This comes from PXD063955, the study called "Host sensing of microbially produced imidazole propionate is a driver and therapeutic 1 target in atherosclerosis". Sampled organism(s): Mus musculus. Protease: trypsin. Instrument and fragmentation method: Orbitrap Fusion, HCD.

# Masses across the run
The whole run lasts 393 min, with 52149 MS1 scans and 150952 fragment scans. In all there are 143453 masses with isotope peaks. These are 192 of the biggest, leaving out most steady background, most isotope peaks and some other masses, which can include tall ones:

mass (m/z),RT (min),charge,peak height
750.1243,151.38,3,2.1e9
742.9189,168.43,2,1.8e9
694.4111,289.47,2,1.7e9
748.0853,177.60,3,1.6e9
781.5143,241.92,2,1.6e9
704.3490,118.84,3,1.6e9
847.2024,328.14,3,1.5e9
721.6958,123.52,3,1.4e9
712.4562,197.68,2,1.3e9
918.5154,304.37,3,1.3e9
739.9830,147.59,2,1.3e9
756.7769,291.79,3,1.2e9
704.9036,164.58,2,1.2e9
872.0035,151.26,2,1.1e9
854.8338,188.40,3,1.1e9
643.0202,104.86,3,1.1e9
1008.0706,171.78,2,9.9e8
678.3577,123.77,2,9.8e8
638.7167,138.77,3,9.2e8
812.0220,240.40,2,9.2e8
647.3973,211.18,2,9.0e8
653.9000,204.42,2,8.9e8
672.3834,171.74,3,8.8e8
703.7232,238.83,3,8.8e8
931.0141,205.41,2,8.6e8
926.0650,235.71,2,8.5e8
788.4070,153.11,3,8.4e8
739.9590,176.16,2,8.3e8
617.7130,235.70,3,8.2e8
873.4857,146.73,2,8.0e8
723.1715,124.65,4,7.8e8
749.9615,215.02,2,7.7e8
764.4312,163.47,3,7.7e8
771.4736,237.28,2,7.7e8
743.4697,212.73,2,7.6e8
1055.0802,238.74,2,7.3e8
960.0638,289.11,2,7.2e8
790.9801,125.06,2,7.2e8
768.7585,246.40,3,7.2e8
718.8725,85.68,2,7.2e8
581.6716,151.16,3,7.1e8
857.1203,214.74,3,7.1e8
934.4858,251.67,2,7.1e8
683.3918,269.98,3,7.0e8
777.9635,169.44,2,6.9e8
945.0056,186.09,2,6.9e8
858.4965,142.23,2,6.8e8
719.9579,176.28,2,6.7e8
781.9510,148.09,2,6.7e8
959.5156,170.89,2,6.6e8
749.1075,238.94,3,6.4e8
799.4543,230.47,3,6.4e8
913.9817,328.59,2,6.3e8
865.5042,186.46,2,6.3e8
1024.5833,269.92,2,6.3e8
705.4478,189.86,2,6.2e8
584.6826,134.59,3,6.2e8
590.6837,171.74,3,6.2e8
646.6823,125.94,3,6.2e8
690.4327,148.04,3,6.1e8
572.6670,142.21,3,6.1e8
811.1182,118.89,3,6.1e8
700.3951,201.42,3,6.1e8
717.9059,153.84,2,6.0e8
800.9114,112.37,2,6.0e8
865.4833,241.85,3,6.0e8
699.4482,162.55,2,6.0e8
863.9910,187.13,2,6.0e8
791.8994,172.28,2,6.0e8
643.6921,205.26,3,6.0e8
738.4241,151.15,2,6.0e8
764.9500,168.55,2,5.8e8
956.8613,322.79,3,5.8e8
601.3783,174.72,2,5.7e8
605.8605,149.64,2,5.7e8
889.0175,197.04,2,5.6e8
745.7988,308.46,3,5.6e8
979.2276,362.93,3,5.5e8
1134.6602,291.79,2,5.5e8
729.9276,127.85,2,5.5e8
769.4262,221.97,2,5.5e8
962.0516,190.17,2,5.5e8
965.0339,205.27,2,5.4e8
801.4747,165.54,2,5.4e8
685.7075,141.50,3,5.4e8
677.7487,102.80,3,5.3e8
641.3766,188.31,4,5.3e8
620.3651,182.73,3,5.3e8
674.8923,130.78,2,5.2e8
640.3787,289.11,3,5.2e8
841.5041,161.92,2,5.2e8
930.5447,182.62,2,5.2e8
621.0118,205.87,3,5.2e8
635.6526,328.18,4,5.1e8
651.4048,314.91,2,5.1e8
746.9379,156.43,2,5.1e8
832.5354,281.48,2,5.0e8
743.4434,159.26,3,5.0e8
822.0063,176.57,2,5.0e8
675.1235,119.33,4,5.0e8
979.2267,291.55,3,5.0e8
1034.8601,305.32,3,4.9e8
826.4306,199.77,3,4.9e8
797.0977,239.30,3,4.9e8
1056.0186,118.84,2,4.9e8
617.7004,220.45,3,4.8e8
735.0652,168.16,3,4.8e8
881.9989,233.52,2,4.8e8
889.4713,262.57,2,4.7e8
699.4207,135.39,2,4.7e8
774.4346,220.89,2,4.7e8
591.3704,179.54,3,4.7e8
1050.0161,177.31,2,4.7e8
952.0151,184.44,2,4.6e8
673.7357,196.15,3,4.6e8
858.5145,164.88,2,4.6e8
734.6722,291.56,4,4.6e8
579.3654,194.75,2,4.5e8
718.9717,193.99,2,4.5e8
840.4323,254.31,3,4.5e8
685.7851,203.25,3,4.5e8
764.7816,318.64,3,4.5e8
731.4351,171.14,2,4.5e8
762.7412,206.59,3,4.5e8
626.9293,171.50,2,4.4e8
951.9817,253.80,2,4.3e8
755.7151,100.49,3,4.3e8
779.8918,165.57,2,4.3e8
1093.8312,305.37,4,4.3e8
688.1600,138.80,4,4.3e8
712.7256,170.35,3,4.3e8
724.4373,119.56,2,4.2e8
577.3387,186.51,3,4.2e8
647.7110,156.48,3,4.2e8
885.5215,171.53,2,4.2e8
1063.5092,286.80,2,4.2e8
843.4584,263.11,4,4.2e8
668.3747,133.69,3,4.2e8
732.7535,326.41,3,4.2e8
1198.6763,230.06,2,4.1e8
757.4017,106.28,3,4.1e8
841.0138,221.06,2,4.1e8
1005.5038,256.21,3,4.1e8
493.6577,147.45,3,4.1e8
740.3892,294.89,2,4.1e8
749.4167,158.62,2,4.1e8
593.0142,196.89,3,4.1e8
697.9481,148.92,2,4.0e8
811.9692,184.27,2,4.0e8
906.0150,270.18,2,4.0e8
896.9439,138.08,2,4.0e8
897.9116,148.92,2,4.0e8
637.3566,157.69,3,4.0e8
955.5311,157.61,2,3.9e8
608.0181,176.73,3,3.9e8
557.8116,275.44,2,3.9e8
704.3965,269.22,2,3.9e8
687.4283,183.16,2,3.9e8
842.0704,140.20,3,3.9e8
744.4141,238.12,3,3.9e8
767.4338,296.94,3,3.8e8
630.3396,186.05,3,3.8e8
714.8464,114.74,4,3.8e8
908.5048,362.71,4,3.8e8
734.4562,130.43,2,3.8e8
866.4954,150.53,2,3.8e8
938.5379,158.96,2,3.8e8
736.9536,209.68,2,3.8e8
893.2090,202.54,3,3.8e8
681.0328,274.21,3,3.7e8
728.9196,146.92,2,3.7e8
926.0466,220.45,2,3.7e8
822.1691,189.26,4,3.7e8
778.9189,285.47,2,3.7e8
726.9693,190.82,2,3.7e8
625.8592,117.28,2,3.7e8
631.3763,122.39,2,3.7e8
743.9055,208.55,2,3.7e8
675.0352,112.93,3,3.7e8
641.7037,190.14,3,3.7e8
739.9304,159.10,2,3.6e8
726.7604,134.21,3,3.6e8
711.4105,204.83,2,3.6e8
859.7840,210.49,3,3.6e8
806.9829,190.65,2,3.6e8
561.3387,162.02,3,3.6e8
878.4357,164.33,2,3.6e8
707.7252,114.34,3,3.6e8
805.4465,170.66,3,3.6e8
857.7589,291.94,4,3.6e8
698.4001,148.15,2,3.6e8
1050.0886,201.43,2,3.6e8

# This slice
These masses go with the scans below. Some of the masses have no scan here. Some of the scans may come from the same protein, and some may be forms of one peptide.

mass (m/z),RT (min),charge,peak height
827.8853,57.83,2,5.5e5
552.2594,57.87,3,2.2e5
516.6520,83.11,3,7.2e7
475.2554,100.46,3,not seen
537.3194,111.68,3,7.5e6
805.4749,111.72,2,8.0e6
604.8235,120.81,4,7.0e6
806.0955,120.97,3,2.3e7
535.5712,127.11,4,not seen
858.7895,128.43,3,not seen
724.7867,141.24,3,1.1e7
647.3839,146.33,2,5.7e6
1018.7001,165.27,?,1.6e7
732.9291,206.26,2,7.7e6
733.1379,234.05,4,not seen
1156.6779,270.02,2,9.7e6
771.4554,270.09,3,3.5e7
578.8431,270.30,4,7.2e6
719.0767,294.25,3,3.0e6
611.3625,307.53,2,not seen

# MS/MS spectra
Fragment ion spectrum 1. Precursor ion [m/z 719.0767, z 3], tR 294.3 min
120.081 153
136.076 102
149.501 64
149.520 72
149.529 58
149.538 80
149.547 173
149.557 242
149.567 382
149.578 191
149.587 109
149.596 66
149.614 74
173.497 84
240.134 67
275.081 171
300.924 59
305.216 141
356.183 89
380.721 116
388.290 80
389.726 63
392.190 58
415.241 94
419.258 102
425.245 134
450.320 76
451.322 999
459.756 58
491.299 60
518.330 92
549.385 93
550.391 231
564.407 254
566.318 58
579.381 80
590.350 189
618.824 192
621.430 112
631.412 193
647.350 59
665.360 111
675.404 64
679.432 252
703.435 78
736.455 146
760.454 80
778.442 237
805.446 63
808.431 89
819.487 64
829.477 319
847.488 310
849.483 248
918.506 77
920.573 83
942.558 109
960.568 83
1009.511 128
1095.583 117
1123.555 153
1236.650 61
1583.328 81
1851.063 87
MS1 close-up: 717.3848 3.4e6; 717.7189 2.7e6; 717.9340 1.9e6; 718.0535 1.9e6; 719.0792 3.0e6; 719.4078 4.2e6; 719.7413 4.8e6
Best hit: [+304.2071]-GIDLGSLVDSDVDLK[+304.2071] selected as M+1
Probability: 99%
Also possible: none close
From: Sterol regulatory element-binding protein 2 (Srebf2, Q3U1N2)
Peak labels: y(1) 451.322, y(2) 564.407, y(3) 679.432, y(7) 1095.583, b(3) 590.350, b(4) 703.435, b(5) 760.454, b(6) 847.488, b(7) 960.568, b(6)-H2O 829.477, b(7)-H2O 942.558, a(6) 819.487, cleaved tag 305.216

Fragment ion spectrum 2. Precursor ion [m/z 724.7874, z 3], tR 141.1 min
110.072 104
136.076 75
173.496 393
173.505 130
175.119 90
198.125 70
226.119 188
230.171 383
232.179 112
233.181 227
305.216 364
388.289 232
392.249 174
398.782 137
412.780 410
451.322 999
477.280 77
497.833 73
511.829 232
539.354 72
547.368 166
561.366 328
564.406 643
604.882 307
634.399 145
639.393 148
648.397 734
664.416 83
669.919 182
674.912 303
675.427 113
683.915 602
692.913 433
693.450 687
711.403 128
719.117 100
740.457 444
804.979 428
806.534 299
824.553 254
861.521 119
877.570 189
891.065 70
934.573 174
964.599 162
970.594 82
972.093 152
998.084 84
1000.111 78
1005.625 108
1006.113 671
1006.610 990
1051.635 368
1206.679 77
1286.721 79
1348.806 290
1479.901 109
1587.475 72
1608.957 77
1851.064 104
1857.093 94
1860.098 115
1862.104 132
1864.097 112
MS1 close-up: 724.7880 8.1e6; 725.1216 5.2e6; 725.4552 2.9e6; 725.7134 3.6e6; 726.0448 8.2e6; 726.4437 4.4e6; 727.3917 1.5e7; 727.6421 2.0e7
Best hit: [+304.2071]-SSINDK[+304.2071]IIELK[+304.2071]
Probability: 98%
Also possible: none close
From: Sterol regulatory element-binding protein 2 (Srebf2, Q3U1N2)
Peak labels: y(1) 451.322, y(2) 564.406, y(3) 693.450, y(4) 806.534, y(10)++ 891.065, b(1) 392.249, b(7)++ 683.915, b(8) 1479.901, b(8)++ 740.457, b(9) 1608.957, b(9)++ 804.979, b(10)++ 861.521, b(7)-H2O 1348.806, b(7)-H2O++ 674.912, prec-NH3+++ 719.117, cleaved tag 305.216

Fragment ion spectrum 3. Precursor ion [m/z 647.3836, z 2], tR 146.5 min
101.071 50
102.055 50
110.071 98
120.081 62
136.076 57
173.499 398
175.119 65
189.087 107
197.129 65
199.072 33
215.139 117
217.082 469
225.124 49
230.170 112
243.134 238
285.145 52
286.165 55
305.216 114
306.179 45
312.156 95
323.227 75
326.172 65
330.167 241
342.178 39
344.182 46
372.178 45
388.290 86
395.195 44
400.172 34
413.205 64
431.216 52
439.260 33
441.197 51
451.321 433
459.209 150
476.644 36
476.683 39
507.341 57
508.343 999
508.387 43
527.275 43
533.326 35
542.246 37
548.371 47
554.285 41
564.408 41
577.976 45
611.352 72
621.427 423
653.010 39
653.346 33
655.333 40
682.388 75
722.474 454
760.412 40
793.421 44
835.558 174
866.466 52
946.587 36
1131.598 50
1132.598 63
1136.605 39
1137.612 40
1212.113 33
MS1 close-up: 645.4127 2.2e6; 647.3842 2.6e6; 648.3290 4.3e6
Best hit: SELELTLGK[+304.2071]
Probability: 99%
Also possible: none close
From: Plectin (Plec, Q9QXS1)
Peak labels: y(1) 451.321, y(2) 508.343, y(3) 621.427, y(4) 722.474, y(5) 835.558, b(2) 217.082, b(3) 330.167, b(4) 459.209, y(6)-H2O 946.587, b(2)-H2O 199.072, b(3)-H2O 312.156, b(4)-H2O 441.197, b(5)-H2O 554.285, b(6)-H2O 655.333, a(2) 189.087, a(4) 431.216, internal LT-H2O 197.129, internal LT 215.139, internal EL-H2O 225.124, internal EL 243.134, internal ELT-H2O 326.172, internal ELT 344.182, internal ELE 372.178, immonium E 102.055, cleaved tag 305.216

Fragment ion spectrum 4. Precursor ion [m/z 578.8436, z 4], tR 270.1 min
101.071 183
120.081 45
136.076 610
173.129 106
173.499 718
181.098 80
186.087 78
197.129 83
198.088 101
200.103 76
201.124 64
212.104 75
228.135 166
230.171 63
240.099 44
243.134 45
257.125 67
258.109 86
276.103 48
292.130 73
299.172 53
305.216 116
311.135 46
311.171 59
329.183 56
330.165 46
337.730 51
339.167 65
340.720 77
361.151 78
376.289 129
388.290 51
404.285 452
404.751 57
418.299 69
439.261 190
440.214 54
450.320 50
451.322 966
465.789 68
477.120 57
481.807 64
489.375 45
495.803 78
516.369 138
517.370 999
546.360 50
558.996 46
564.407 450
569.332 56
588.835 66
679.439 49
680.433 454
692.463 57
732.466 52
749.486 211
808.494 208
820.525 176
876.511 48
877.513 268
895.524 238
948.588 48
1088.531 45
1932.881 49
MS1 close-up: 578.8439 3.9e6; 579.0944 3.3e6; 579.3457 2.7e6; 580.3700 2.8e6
Best hit: [+304.2071]-VIYQSLEGAVQAGQLK[+304.2071]
Probability: 99%
Also possible: none close
From: Plectin (Plec, Q9QXS1)
Peak labels: y(1) 451.322, y(2) 564.407, y(3) 692.463, y(4) 749.486, y(5) 820.525, y(6) 948.588, b(1) 404.285, b(2) 517.370, b(3) 680.433, b(4) 808.494, b(5) 895.524, y(4)-NH3 732.466, b(5)-H2O 877.513, a(1) 376.289, a(2) 489.375, internal SL-CO 173.129, internal GQ 186.087, internal QA 200.103, internal SL 201.124, internal VQ 228.135, internal EGA-H2O 240.099, internal LE 243.134, internal QAG 257.125, internal EGA 258.109, internal YQ 292.130, internal AVQ 299.172, internal QSL-H2O 311.171, internal QSL 329.183, internal SLE 330.165, immonium Q 101.071, immonium Y 136.076, cleaved tag 305.216

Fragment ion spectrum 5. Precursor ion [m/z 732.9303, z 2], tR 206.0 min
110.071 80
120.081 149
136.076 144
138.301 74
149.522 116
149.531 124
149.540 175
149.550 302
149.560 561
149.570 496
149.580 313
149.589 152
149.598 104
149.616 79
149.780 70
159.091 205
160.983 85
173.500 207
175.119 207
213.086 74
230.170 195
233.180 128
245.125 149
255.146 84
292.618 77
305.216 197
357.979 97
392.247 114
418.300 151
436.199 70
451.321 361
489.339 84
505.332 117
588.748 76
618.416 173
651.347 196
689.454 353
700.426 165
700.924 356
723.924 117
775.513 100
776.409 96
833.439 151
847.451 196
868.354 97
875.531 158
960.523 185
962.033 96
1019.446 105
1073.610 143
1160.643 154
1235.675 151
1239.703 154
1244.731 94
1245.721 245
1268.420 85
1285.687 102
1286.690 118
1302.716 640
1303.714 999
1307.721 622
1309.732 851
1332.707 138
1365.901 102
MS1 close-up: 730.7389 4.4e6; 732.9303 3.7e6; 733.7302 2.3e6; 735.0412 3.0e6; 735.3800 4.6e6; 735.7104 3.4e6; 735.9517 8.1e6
Best hit: [+304.2071]-SLLAWQSLSR
Probability: 99%
Also possible: none close
From: Plectin (Plec, Q9QXS1)
Peak labels: y(1) 175.119, y(6) 776.409, y(7) 847.451, y(8) 960.523, y(9) 1073.610, b(1) 392.247, b(2) 505.332, b(3) 618.416, b(4) 689.454, b(5) 875.531, y(2)-NH3 245.125, prec-H2O++ 723.924, immonium W 159.091, cleaved tag 305.216

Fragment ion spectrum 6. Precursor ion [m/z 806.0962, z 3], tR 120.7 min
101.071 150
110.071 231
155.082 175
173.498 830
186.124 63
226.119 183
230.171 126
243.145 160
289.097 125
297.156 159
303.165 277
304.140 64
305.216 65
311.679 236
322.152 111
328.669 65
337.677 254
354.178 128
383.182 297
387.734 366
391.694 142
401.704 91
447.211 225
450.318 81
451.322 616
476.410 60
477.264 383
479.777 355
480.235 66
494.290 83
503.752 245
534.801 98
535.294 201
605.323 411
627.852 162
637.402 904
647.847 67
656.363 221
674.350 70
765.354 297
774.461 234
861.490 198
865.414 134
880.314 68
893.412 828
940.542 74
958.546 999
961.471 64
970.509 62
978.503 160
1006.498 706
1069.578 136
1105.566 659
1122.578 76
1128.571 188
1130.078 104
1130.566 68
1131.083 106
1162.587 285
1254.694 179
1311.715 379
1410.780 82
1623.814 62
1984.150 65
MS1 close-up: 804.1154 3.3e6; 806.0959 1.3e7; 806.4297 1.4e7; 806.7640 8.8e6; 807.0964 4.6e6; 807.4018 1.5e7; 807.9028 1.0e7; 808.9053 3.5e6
Best hit: [+304.2071]-GDQC[+57.0215]QLVGPAQPSHWK[+304.2071]
Probability: 99%
Also possible: none close
From: Plectin (Plec, Q9QXS1)
Peak labels: y(1) 451.322, y(2) 637.402, y(3) 774.461, y(3)++ 387.734, y(4) 861.490, y(5) 958.546, y(5)++ 479.777, y(8) 1254.694, y(8)++ 627.852, y(9) 1311.715, y(9)++ 656.363, y(10) 1410.780, y(14)++ 970.509, b(2) 477.264, b(3) 605.323, b(4) 765.354, b(5) 893.412, b(6) 1006.498, b(7) 1105.566, b(8) 1162.587, y(5)-H2O 940.542, y(6)-NH3 1069.578, y(6)-H2O++ 534.801, y(6)-NH3++ 535.294, y(9)-NH3++ 647.847, a(5) 865.414, a(6) 978.503, internal GP 155.082, internal QP 226.119, internal QC[+57.0215] 289.097, internal PAQ 297.156, internal PSH-H2O 304.140, internal PSH 322.152, internal GPAQ 354.178, immonium Q 101.071, immonium H 110.071, cleaved tag 305.216

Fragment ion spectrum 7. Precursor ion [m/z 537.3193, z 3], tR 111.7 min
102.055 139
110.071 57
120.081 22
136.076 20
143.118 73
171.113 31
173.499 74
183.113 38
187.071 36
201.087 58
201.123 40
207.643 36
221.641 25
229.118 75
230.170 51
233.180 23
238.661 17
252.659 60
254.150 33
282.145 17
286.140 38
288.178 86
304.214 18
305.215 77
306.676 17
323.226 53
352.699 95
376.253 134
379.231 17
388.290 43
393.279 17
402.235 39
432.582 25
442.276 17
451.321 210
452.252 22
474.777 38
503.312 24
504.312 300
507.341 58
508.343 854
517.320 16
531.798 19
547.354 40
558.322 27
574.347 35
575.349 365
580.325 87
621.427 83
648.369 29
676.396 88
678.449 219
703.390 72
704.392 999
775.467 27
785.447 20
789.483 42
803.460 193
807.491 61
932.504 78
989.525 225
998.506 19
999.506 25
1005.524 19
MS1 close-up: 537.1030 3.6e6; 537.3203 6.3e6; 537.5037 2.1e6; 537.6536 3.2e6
Best hit: [+304.2071]-AQAEVEGLGK[+304.2071]
Probability: 99%
Also possible: none close
From: Plectin (Plec, Q9QXS1)
Peak labels: y(1) 451.321, y(2) 508.343, y(3) 621.427, y(4) 678.449, y(5) 807.491, b(1) 376.253, b(2) 504.312, b(3) 575.349, b(4) 704.392, b(5) 803.460, b(6) 932.504, b(7) 989.525, y(5)-H2O 789.483, b(3)-NH3 558.322, b(5)-H2O 785.447, a(3) 547.354, a(4) 676.396, a(5) 775.467, internal GL-CO 143.118, internal GL 171.113, internal EG 187.071, internal AE 201.087, internal EV-CO 201.123, internal EV 229.118, internal VEG 286.140, immonium E 102.055, cleaved tag 305.215

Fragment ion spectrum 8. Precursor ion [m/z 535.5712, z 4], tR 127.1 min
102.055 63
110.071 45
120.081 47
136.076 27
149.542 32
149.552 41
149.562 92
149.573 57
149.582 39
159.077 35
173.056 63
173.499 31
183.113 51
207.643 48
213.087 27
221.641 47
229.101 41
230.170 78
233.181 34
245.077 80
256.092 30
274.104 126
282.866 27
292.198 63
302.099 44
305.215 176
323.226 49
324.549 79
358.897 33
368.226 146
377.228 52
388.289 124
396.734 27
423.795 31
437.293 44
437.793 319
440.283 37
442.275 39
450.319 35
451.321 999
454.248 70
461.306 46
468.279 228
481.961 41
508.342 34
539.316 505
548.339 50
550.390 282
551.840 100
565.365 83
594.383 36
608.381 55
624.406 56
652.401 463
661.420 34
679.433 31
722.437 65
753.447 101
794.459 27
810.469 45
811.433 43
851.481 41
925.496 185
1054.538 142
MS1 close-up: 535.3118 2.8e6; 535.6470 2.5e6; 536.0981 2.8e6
Best hit: [+304.2071]-HK[+304.2071]PMLIDMNK[+304.2071]
Probability: 99%
Also possible: none close
From: Plectin (Plec, Q9QXS1)
Peak labels: y(1) 451.321, y(2) 565.365, y(4) 811.433, b(1) 442.275, b(1)++ 221.641, b(2)++ 437.793, b(2)+++ 292.198, b(3)+++ 324.549, b(4)++ 551.840, b(4)+++ 368.226, b(5)++ 608.381, b(7)++ 722.437, b(7)+++ 481.961, y(2)-NH3 548.339, y(5)-NH3++ 454.248, immonium H 110.071, cleaved tag 305.215
Further peaks fit a co-eluting peptide: [+304.2071]-YALTGDEVK[+304.2071] (3+, m/z 535.31): b(2) 539.316, y(2) 550.390, b(3) 652.401, y(3) 679.433, b(4) 753.447, y(4) 794.459, b(5) 810.469, y(5) 851.481, b(6) 925.496, b(7) 1054.538

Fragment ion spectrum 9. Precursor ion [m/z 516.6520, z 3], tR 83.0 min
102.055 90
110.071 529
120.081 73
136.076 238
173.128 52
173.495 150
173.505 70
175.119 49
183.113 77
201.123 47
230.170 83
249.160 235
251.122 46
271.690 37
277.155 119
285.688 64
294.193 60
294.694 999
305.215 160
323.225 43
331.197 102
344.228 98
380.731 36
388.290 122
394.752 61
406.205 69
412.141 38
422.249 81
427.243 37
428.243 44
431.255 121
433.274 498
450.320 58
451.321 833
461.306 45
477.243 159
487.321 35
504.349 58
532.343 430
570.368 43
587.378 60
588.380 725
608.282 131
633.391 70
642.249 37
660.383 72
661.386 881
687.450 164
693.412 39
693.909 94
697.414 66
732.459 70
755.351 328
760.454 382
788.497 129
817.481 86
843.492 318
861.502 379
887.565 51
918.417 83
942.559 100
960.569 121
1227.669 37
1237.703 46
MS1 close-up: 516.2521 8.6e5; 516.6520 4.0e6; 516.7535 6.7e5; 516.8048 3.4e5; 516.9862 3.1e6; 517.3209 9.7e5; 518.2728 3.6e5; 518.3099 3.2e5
Best hit: [+304.2071]-QVEVTVHK[+304.2071]
Probability: 99%
Also possible: none close
From: Plectin (Plec, Q9QXS1)
Peak labels: y(1) 451.321, y(2) 588.380, y(2)++ 294.694, y(3) 687.450, y(3)++ 344.228, y(4) 788.497, y(4)++ 394.752, y(5) 887.565, b(1) 433.274, b(2) 532.343, b(3) 661.386, b(4) 760.454, b(5) 861.502, b(6) 960.569, y(2)-H2O 570.368, b(5)-H2O 843.492, b(6)-H2O 942.559, a(2) 504.349, a(3) 633.391, a(4) 732.459, internal VT-CO 173.128, internal VT-H2O 183.113, internal VT 201.123, immonium E 102.055, immonium H 110.071, cleaved tag 305.215

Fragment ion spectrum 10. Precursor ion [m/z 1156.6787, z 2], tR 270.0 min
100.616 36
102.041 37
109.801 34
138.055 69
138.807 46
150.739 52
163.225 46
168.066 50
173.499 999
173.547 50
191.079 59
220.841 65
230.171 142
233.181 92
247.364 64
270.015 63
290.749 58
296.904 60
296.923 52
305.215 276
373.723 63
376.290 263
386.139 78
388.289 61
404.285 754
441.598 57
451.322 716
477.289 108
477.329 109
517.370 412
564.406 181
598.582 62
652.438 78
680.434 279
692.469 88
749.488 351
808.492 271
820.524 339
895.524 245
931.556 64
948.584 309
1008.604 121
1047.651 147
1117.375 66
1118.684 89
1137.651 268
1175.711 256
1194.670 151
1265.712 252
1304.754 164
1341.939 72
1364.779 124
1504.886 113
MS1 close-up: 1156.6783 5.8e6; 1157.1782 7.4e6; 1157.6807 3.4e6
The same neutral mass as scan 4, at another charge and at about the same time. Shared peaks include that scan's b(4), b(5), y(1), y(2), y(3), y(4), y(5) and y(6).
Best hit: [+304.2071]-VIYQSLEGAVQAGQLK[+304.2071]
Probability: 99%
Also possible: none close
From: Plectin (Plec, Q9QXS1)
Peak labels: y(1) 451.322, y(2) 564.406, y(3) 692.469, y(4) 749.488, y(5) 820.524, y(6) 948.584, y(7) 1047.651, y(8) 1118.684, y(9) 1175.711, y(10) 1304.754, b(1) 404.285, b(2) 517.370, b(3) 680.434, b(4) 808.492, b(5) 895.524, b(6) 1008.604, b(7) 1137.651, b(8) 1194.670, b(9) 1265.712, b(10) 1364.779, y(6)-NH3 931.556, a(1) 376.290, a(3) 652.438, cleaved tag 305.215

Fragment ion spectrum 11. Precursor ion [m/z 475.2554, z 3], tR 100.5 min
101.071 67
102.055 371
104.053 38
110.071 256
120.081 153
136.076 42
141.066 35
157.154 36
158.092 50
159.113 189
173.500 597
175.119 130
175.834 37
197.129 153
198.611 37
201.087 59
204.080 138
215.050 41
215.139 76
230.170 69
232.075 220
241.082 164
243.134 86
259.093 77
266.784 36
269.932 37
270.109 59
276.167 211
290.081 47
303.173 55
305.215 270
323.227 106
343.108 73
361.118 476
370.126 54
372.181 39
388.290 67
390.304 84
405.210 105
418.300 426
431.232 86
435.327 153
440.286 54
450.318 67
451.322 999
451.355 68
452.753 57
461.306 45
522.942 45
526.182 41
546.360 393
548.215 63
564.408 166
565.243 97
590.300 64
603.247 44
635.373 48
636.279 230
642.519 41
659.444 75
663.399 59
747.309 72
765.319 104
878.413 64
Best hit: [+304.2071]-LQLEAC[+57.0215]ETR
Probability: 99%
Also possible: none close
From: Plectin (Plec, Q9QXS1)
Peak labels: y(1) 175.119, y(2) 276.167, y(3) 405.210, y(4) 565.243, y(5) 636.279, y(6) 765.319, y(7) 878.413, b(1) 418.300, b(2) 546.360, b(3) 659.444, y(1)-NH3 158.092, y(4)-NH3 548.215, y(6)-H2O 747.309, a(1) 390.304, internal EAC[+57.0215]-H2O 343.108, internal EAC[+57.0215] 361.118, immonium Q 101.071, immonium E 102.055, cleaved tag 305.215

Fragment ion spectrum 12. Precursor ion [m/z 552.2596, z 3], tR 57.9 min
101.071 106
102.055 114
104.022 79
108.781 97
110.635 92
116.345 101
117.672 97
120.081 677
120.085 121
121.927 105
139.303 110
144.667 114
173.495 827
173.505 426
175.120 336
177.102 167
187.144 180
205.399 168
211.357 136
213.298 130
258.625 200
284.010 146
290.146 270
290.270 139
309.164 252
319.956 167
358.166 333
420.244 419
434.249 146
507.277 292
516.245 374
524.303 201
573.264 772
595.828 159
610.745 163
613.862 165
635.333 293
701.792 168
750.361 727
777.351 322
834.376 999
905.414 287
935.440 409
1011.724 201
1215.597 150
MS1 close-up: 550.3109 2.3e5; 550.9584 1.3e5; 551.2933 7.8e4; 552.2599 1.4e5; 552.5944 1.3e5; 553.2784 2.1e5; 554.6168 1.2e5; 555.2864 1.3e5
Best hit: [+304.2071]-DSQDAGGFGPEDR
Probability: 99%
Also possible: none close
From: Plectin (Plec, Q9QXS1)
Peak labels: y(1) 175.120, y(2) 290.146, y(4) 516.245, y(4)++ 258.625, y(5) 573.264, y(7) 777.351, y(8) 834.376, y(9) 905.414, b(1) 420.244, b(2) 507.277, b(3) 635.333, b(4) 750.361, b(7) 935.440, immonium Q 101.071, immonium E 102.055, immonium F 120.081

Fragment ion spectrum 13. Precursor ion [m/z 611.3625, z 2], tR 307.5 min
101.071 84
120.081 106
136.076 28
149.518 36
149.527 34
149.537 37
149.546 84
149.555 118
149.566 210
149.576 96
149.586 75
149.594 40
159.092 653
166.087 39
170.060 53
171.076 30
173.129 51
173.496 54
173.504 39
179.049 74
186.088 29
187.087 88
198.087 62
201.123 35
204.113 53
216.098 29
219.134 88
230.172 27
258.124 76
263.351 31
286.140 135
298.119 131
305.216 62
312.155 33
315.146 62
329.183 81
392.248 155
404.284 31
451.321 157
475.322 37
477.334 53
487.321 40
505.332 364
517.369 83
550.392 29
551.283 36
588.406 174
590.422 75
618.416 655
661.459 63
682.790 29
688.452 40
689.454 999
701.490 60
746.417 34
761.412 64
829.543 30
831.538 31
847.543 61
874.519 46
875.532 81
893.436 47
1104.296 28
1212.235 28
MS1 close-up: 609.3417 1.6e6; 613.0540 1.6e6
Relative to scan 5, this peptide measures about 243.14 Da lighter. The peaks in common include scan 5's b(1), b(2), b(3), b(4) and b(5).
Best hit: [+304.2071]-SLLAWQSL
Probability: 98%
Also possible: none close
From: Plectin (Plec, Q9QXS1)
Peak labels: y(2) 219.134, b(1) 392.248, b(2) 505.332, b(3) 618.416, b(4) 689.454, b(5) 875.532, y(2)-H2O 201.123, y(3)-H2O 329.183, b(2)-H2O 487.321, a(2) 477.334, a(3) 590.422, a(4) 661.459, a(5) 847.543, internal QS-H2O 198.087, internal QS 216.098, internal AW 258.124, internal WQ 315.146, immonium Q 101.071, immonium W 159.092, cleaved tag 305.216

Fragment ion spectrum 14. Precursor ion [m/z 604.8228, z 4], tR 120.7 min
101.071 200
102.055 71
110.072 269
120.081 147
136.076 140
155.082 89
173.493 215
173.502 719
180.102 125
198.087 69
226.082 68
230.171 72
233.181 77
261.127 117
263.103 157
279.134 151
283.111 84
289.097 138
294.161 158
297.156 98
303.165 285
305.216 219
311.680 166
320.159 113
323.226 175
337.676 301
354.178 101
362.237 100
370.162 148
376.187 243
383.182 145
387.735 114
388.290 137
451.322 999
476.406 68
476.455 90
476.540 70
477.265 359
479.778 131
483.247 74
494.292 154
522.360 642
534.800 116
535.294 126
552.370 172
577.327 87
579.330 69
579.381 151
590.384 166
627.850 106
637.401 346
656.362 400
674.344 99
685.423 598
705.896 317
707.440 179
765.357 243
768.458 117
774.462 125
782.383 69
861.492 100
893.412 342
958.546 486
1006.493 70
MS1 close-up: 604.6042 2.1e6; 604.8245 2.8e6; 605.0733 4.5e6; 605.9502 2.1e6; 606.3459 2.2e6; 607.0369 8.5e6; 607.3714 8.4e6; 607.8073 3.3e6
The same neutral mass as scan 6, at another charge and at about the same time. Recurring here: that scan's y(2), y(3), y(3)++, y(4), y(5), y(5)++, y(8)++ and y(9)++.
Best hit: [+304.2071]-GDQC[+57.0215]QLVGPAQPSHWK[+304.2071]
Probability: 99%
Also possible: none close
From: Plectin (Plec, Q9QXS1)
Peak labels: y(1) 451.322, y(2) 637.401, y(3) 774.462, y(3)++ 387.735, y(4) 861.492, y(5) 958.546, y(5)++ 479.778, y(7)++ 579.330, y(8)++ 627.850, y(9)++ 656.362, y(10)++ 705.896, b(1) 362.237, b(2) 477.265, b(4) 765.357, b(5) 893.412, b(6) 1006.493, y(6)-H2O++ 534.800, y(6)-NH3++ 535.294, a(3) 577.327, internal PAQ 297.156, internal GPAQ 354.178, immonium Q 101.071, immonium H 110.072, cleaved tag 305.216

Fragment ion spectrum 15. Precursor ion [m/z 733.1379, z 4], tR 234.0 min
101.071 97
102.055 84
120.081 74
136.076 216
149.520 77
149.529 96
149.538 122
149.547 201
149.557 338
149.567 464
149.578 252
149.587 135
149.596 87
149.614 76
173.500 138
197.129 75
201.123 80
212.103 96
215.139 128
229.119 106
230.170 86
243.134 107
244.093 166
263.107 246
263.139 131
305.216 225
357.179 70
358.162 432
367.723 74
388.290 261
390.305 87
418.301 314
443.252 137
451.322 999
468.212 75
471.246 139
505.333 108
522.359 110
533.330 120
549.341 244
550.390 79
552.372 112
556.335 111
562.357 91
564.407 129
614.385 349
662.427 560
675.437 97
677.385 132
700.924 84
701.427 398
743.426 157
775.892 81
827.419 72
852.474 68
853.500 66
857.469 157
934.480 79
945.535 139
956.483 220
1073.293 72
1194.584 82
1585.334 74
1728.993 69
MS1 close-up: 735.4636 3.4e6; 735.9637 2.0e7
Best hit: LEDLLQDAQDEK[+304.2071]EQLNEYK[+304.2071]
Probability: 90%
Also possible: none close
From: Plectin (Plec, Q9QXS1)
Peak labels: y(1) 451.322, y(2) 614.385, y(3) 743.426, y(4) 857.469, b(2) 243.134, b(3) 358.162, b(4) 471.246, b(7) 827.419, a(2) 215.139, a(4) 443.252, internal LQD 357.179, internal DEK[+304.2071] 677.385, immonium Q 101.071, immonium E 102.055, immonium Y 136.076, cleaved tag 305.216

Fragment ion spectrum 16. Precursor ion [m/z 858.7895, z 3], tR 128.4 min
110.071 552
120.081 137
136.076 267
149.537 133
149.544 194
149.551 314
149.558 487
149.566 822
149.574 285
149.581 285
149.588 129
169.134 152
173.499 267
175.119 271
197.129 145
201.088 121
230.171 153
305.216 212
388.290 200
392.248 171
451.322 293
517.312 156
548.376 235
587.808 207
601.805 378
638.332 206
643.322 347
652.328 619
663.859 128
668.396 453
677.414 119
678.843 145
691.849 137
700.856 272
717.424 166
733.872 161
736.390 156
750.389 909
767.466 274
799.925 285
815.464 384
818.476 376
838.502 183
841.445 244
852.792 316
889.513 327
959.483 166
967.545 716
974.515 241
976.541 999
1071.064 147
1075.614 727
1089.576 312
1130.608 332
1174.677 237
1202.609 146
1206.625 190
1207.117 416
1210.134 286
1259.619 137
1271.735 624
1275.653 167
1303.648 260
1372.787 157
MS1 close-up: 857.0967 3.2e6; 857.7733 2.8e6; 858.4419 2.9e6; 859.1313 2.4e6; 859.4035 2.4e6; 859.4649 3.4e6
Best hit: [+304.2071]-EREEGAPETPVVSATTVGTLAR
Probability: 90%
Also possible: none close
From: Plectin (Plec, Q9QXS1)
Peak labels: y(1) 175.119, y(5) 517.312, y(7) 717.424, y(8) 818.476, y(9) 889.513, y(10) 976.541, y(11) 1075.614, y(12) 1174.677, y(13) 1271.735, y(14) 1372.787, y(21)++ 1071.064, b(8) 1202.609, b(8)++ 601.805, b(9) 1303.648, b(9)++ 652.328, b(10)++ 700.856, b(11)++ 750.389, b(12)++ 799.925, b(6)-NH3 959.483, b(9)-H2O++ 643.322, b(10)-H2O++ 691.849, a(9) 1275.653, prec-H2O+++ 852.792, internal PV-CO 169.134, internal PV 197.129, cleaved tag 305.216

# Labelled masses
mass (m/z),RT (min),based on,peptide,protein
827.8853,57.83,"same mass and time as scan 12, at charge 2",[+304.2071]-DSQDAGGFGPEDR,Plec
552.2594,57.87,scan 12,[+304.2071]-DSQDAGGFGPEDR,Plec
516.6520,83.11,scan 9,[+304.2071]-QVEVTVHK[+304.2071],Plec
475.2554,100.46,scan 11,[+304.2071]-LQLEAC[+57.0215]ETR,Plec
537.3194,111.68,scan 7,[+304.2071]-AQAEVEGLGK[+304.2071],Plec
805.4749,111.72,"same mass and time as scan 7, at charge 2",[+304.2071]-AQAEVEGLGK[+304.2071],Plec
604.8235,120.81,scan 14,[+304.2071]-GDQC[+57.0215]QLVGPAQPSHWK[+304.2071],Plec
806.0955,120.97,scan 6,[+304.2071]-GDQC[+57.0215]QLVGPAQPSHWK[+304.2071],Plec
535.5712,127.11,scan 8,[+304.2071]-HK[+304.2071]PMLIDMNK[+304.2071],Plec
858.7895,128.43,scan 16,[+304.2071]-EREEGAPETPVVSATTVGTLAR,Plec
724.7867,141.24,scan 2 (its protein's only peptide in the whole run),[+304.2071]-SSINDK[+304.2071]IIELK[+304.2071],Srebf2 (rests on one peptide)
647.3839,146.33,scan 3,SELELTLGK[+304.2071],Plec
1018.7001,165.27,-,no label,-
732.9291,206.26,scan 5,[+304.2071]-SLLAWQSLSR,Plec
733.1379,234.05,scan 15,LEDLLQDAQDEK[+304.2071]EQLNEYK[+304.2071],Plec
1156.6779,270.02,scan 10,[+304.2071]-VIYQSLEGAVQAGQLK[+304.2071],Plec
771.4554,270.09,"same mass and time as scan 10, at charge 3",[+304.2071]-VIYQSLEGAVQAGQLK[+304.2071],Plec
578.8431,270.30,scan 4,[+304.2071]-VIYQSLEGAVQAGQLK[+304.2071],Plec
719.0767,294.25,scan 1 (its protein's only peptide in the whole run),[+304.2071]-GIDLGSLVDSDVDLK[+304.2071] selected as M+1,Srebf2 (rests on one peptide)
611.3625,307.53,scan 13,[+304.2071]-SLLAWQSL,Plec

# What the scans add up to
- Scans 1 and 2: 2 peptides of Sterol regulatory element-binding protein 2 (Srebf2, Q3U1N2). These scans cover residues 333-343 and 395-409 of its 1130 residues.
- Scans 3, 4, 5, 6, 7, 8, 9, 10, 11, 12, 13, 14, 15 and 16: 12 peptides of Plectin (Plec, Q9QXS1). These scans cover residues 150-171, 348-357, 489-504, 905-923, 962-985, 1037-1046, 1084-1096, 1139-1147, 1174-1183 and 1210-1218 of its 4691 residues.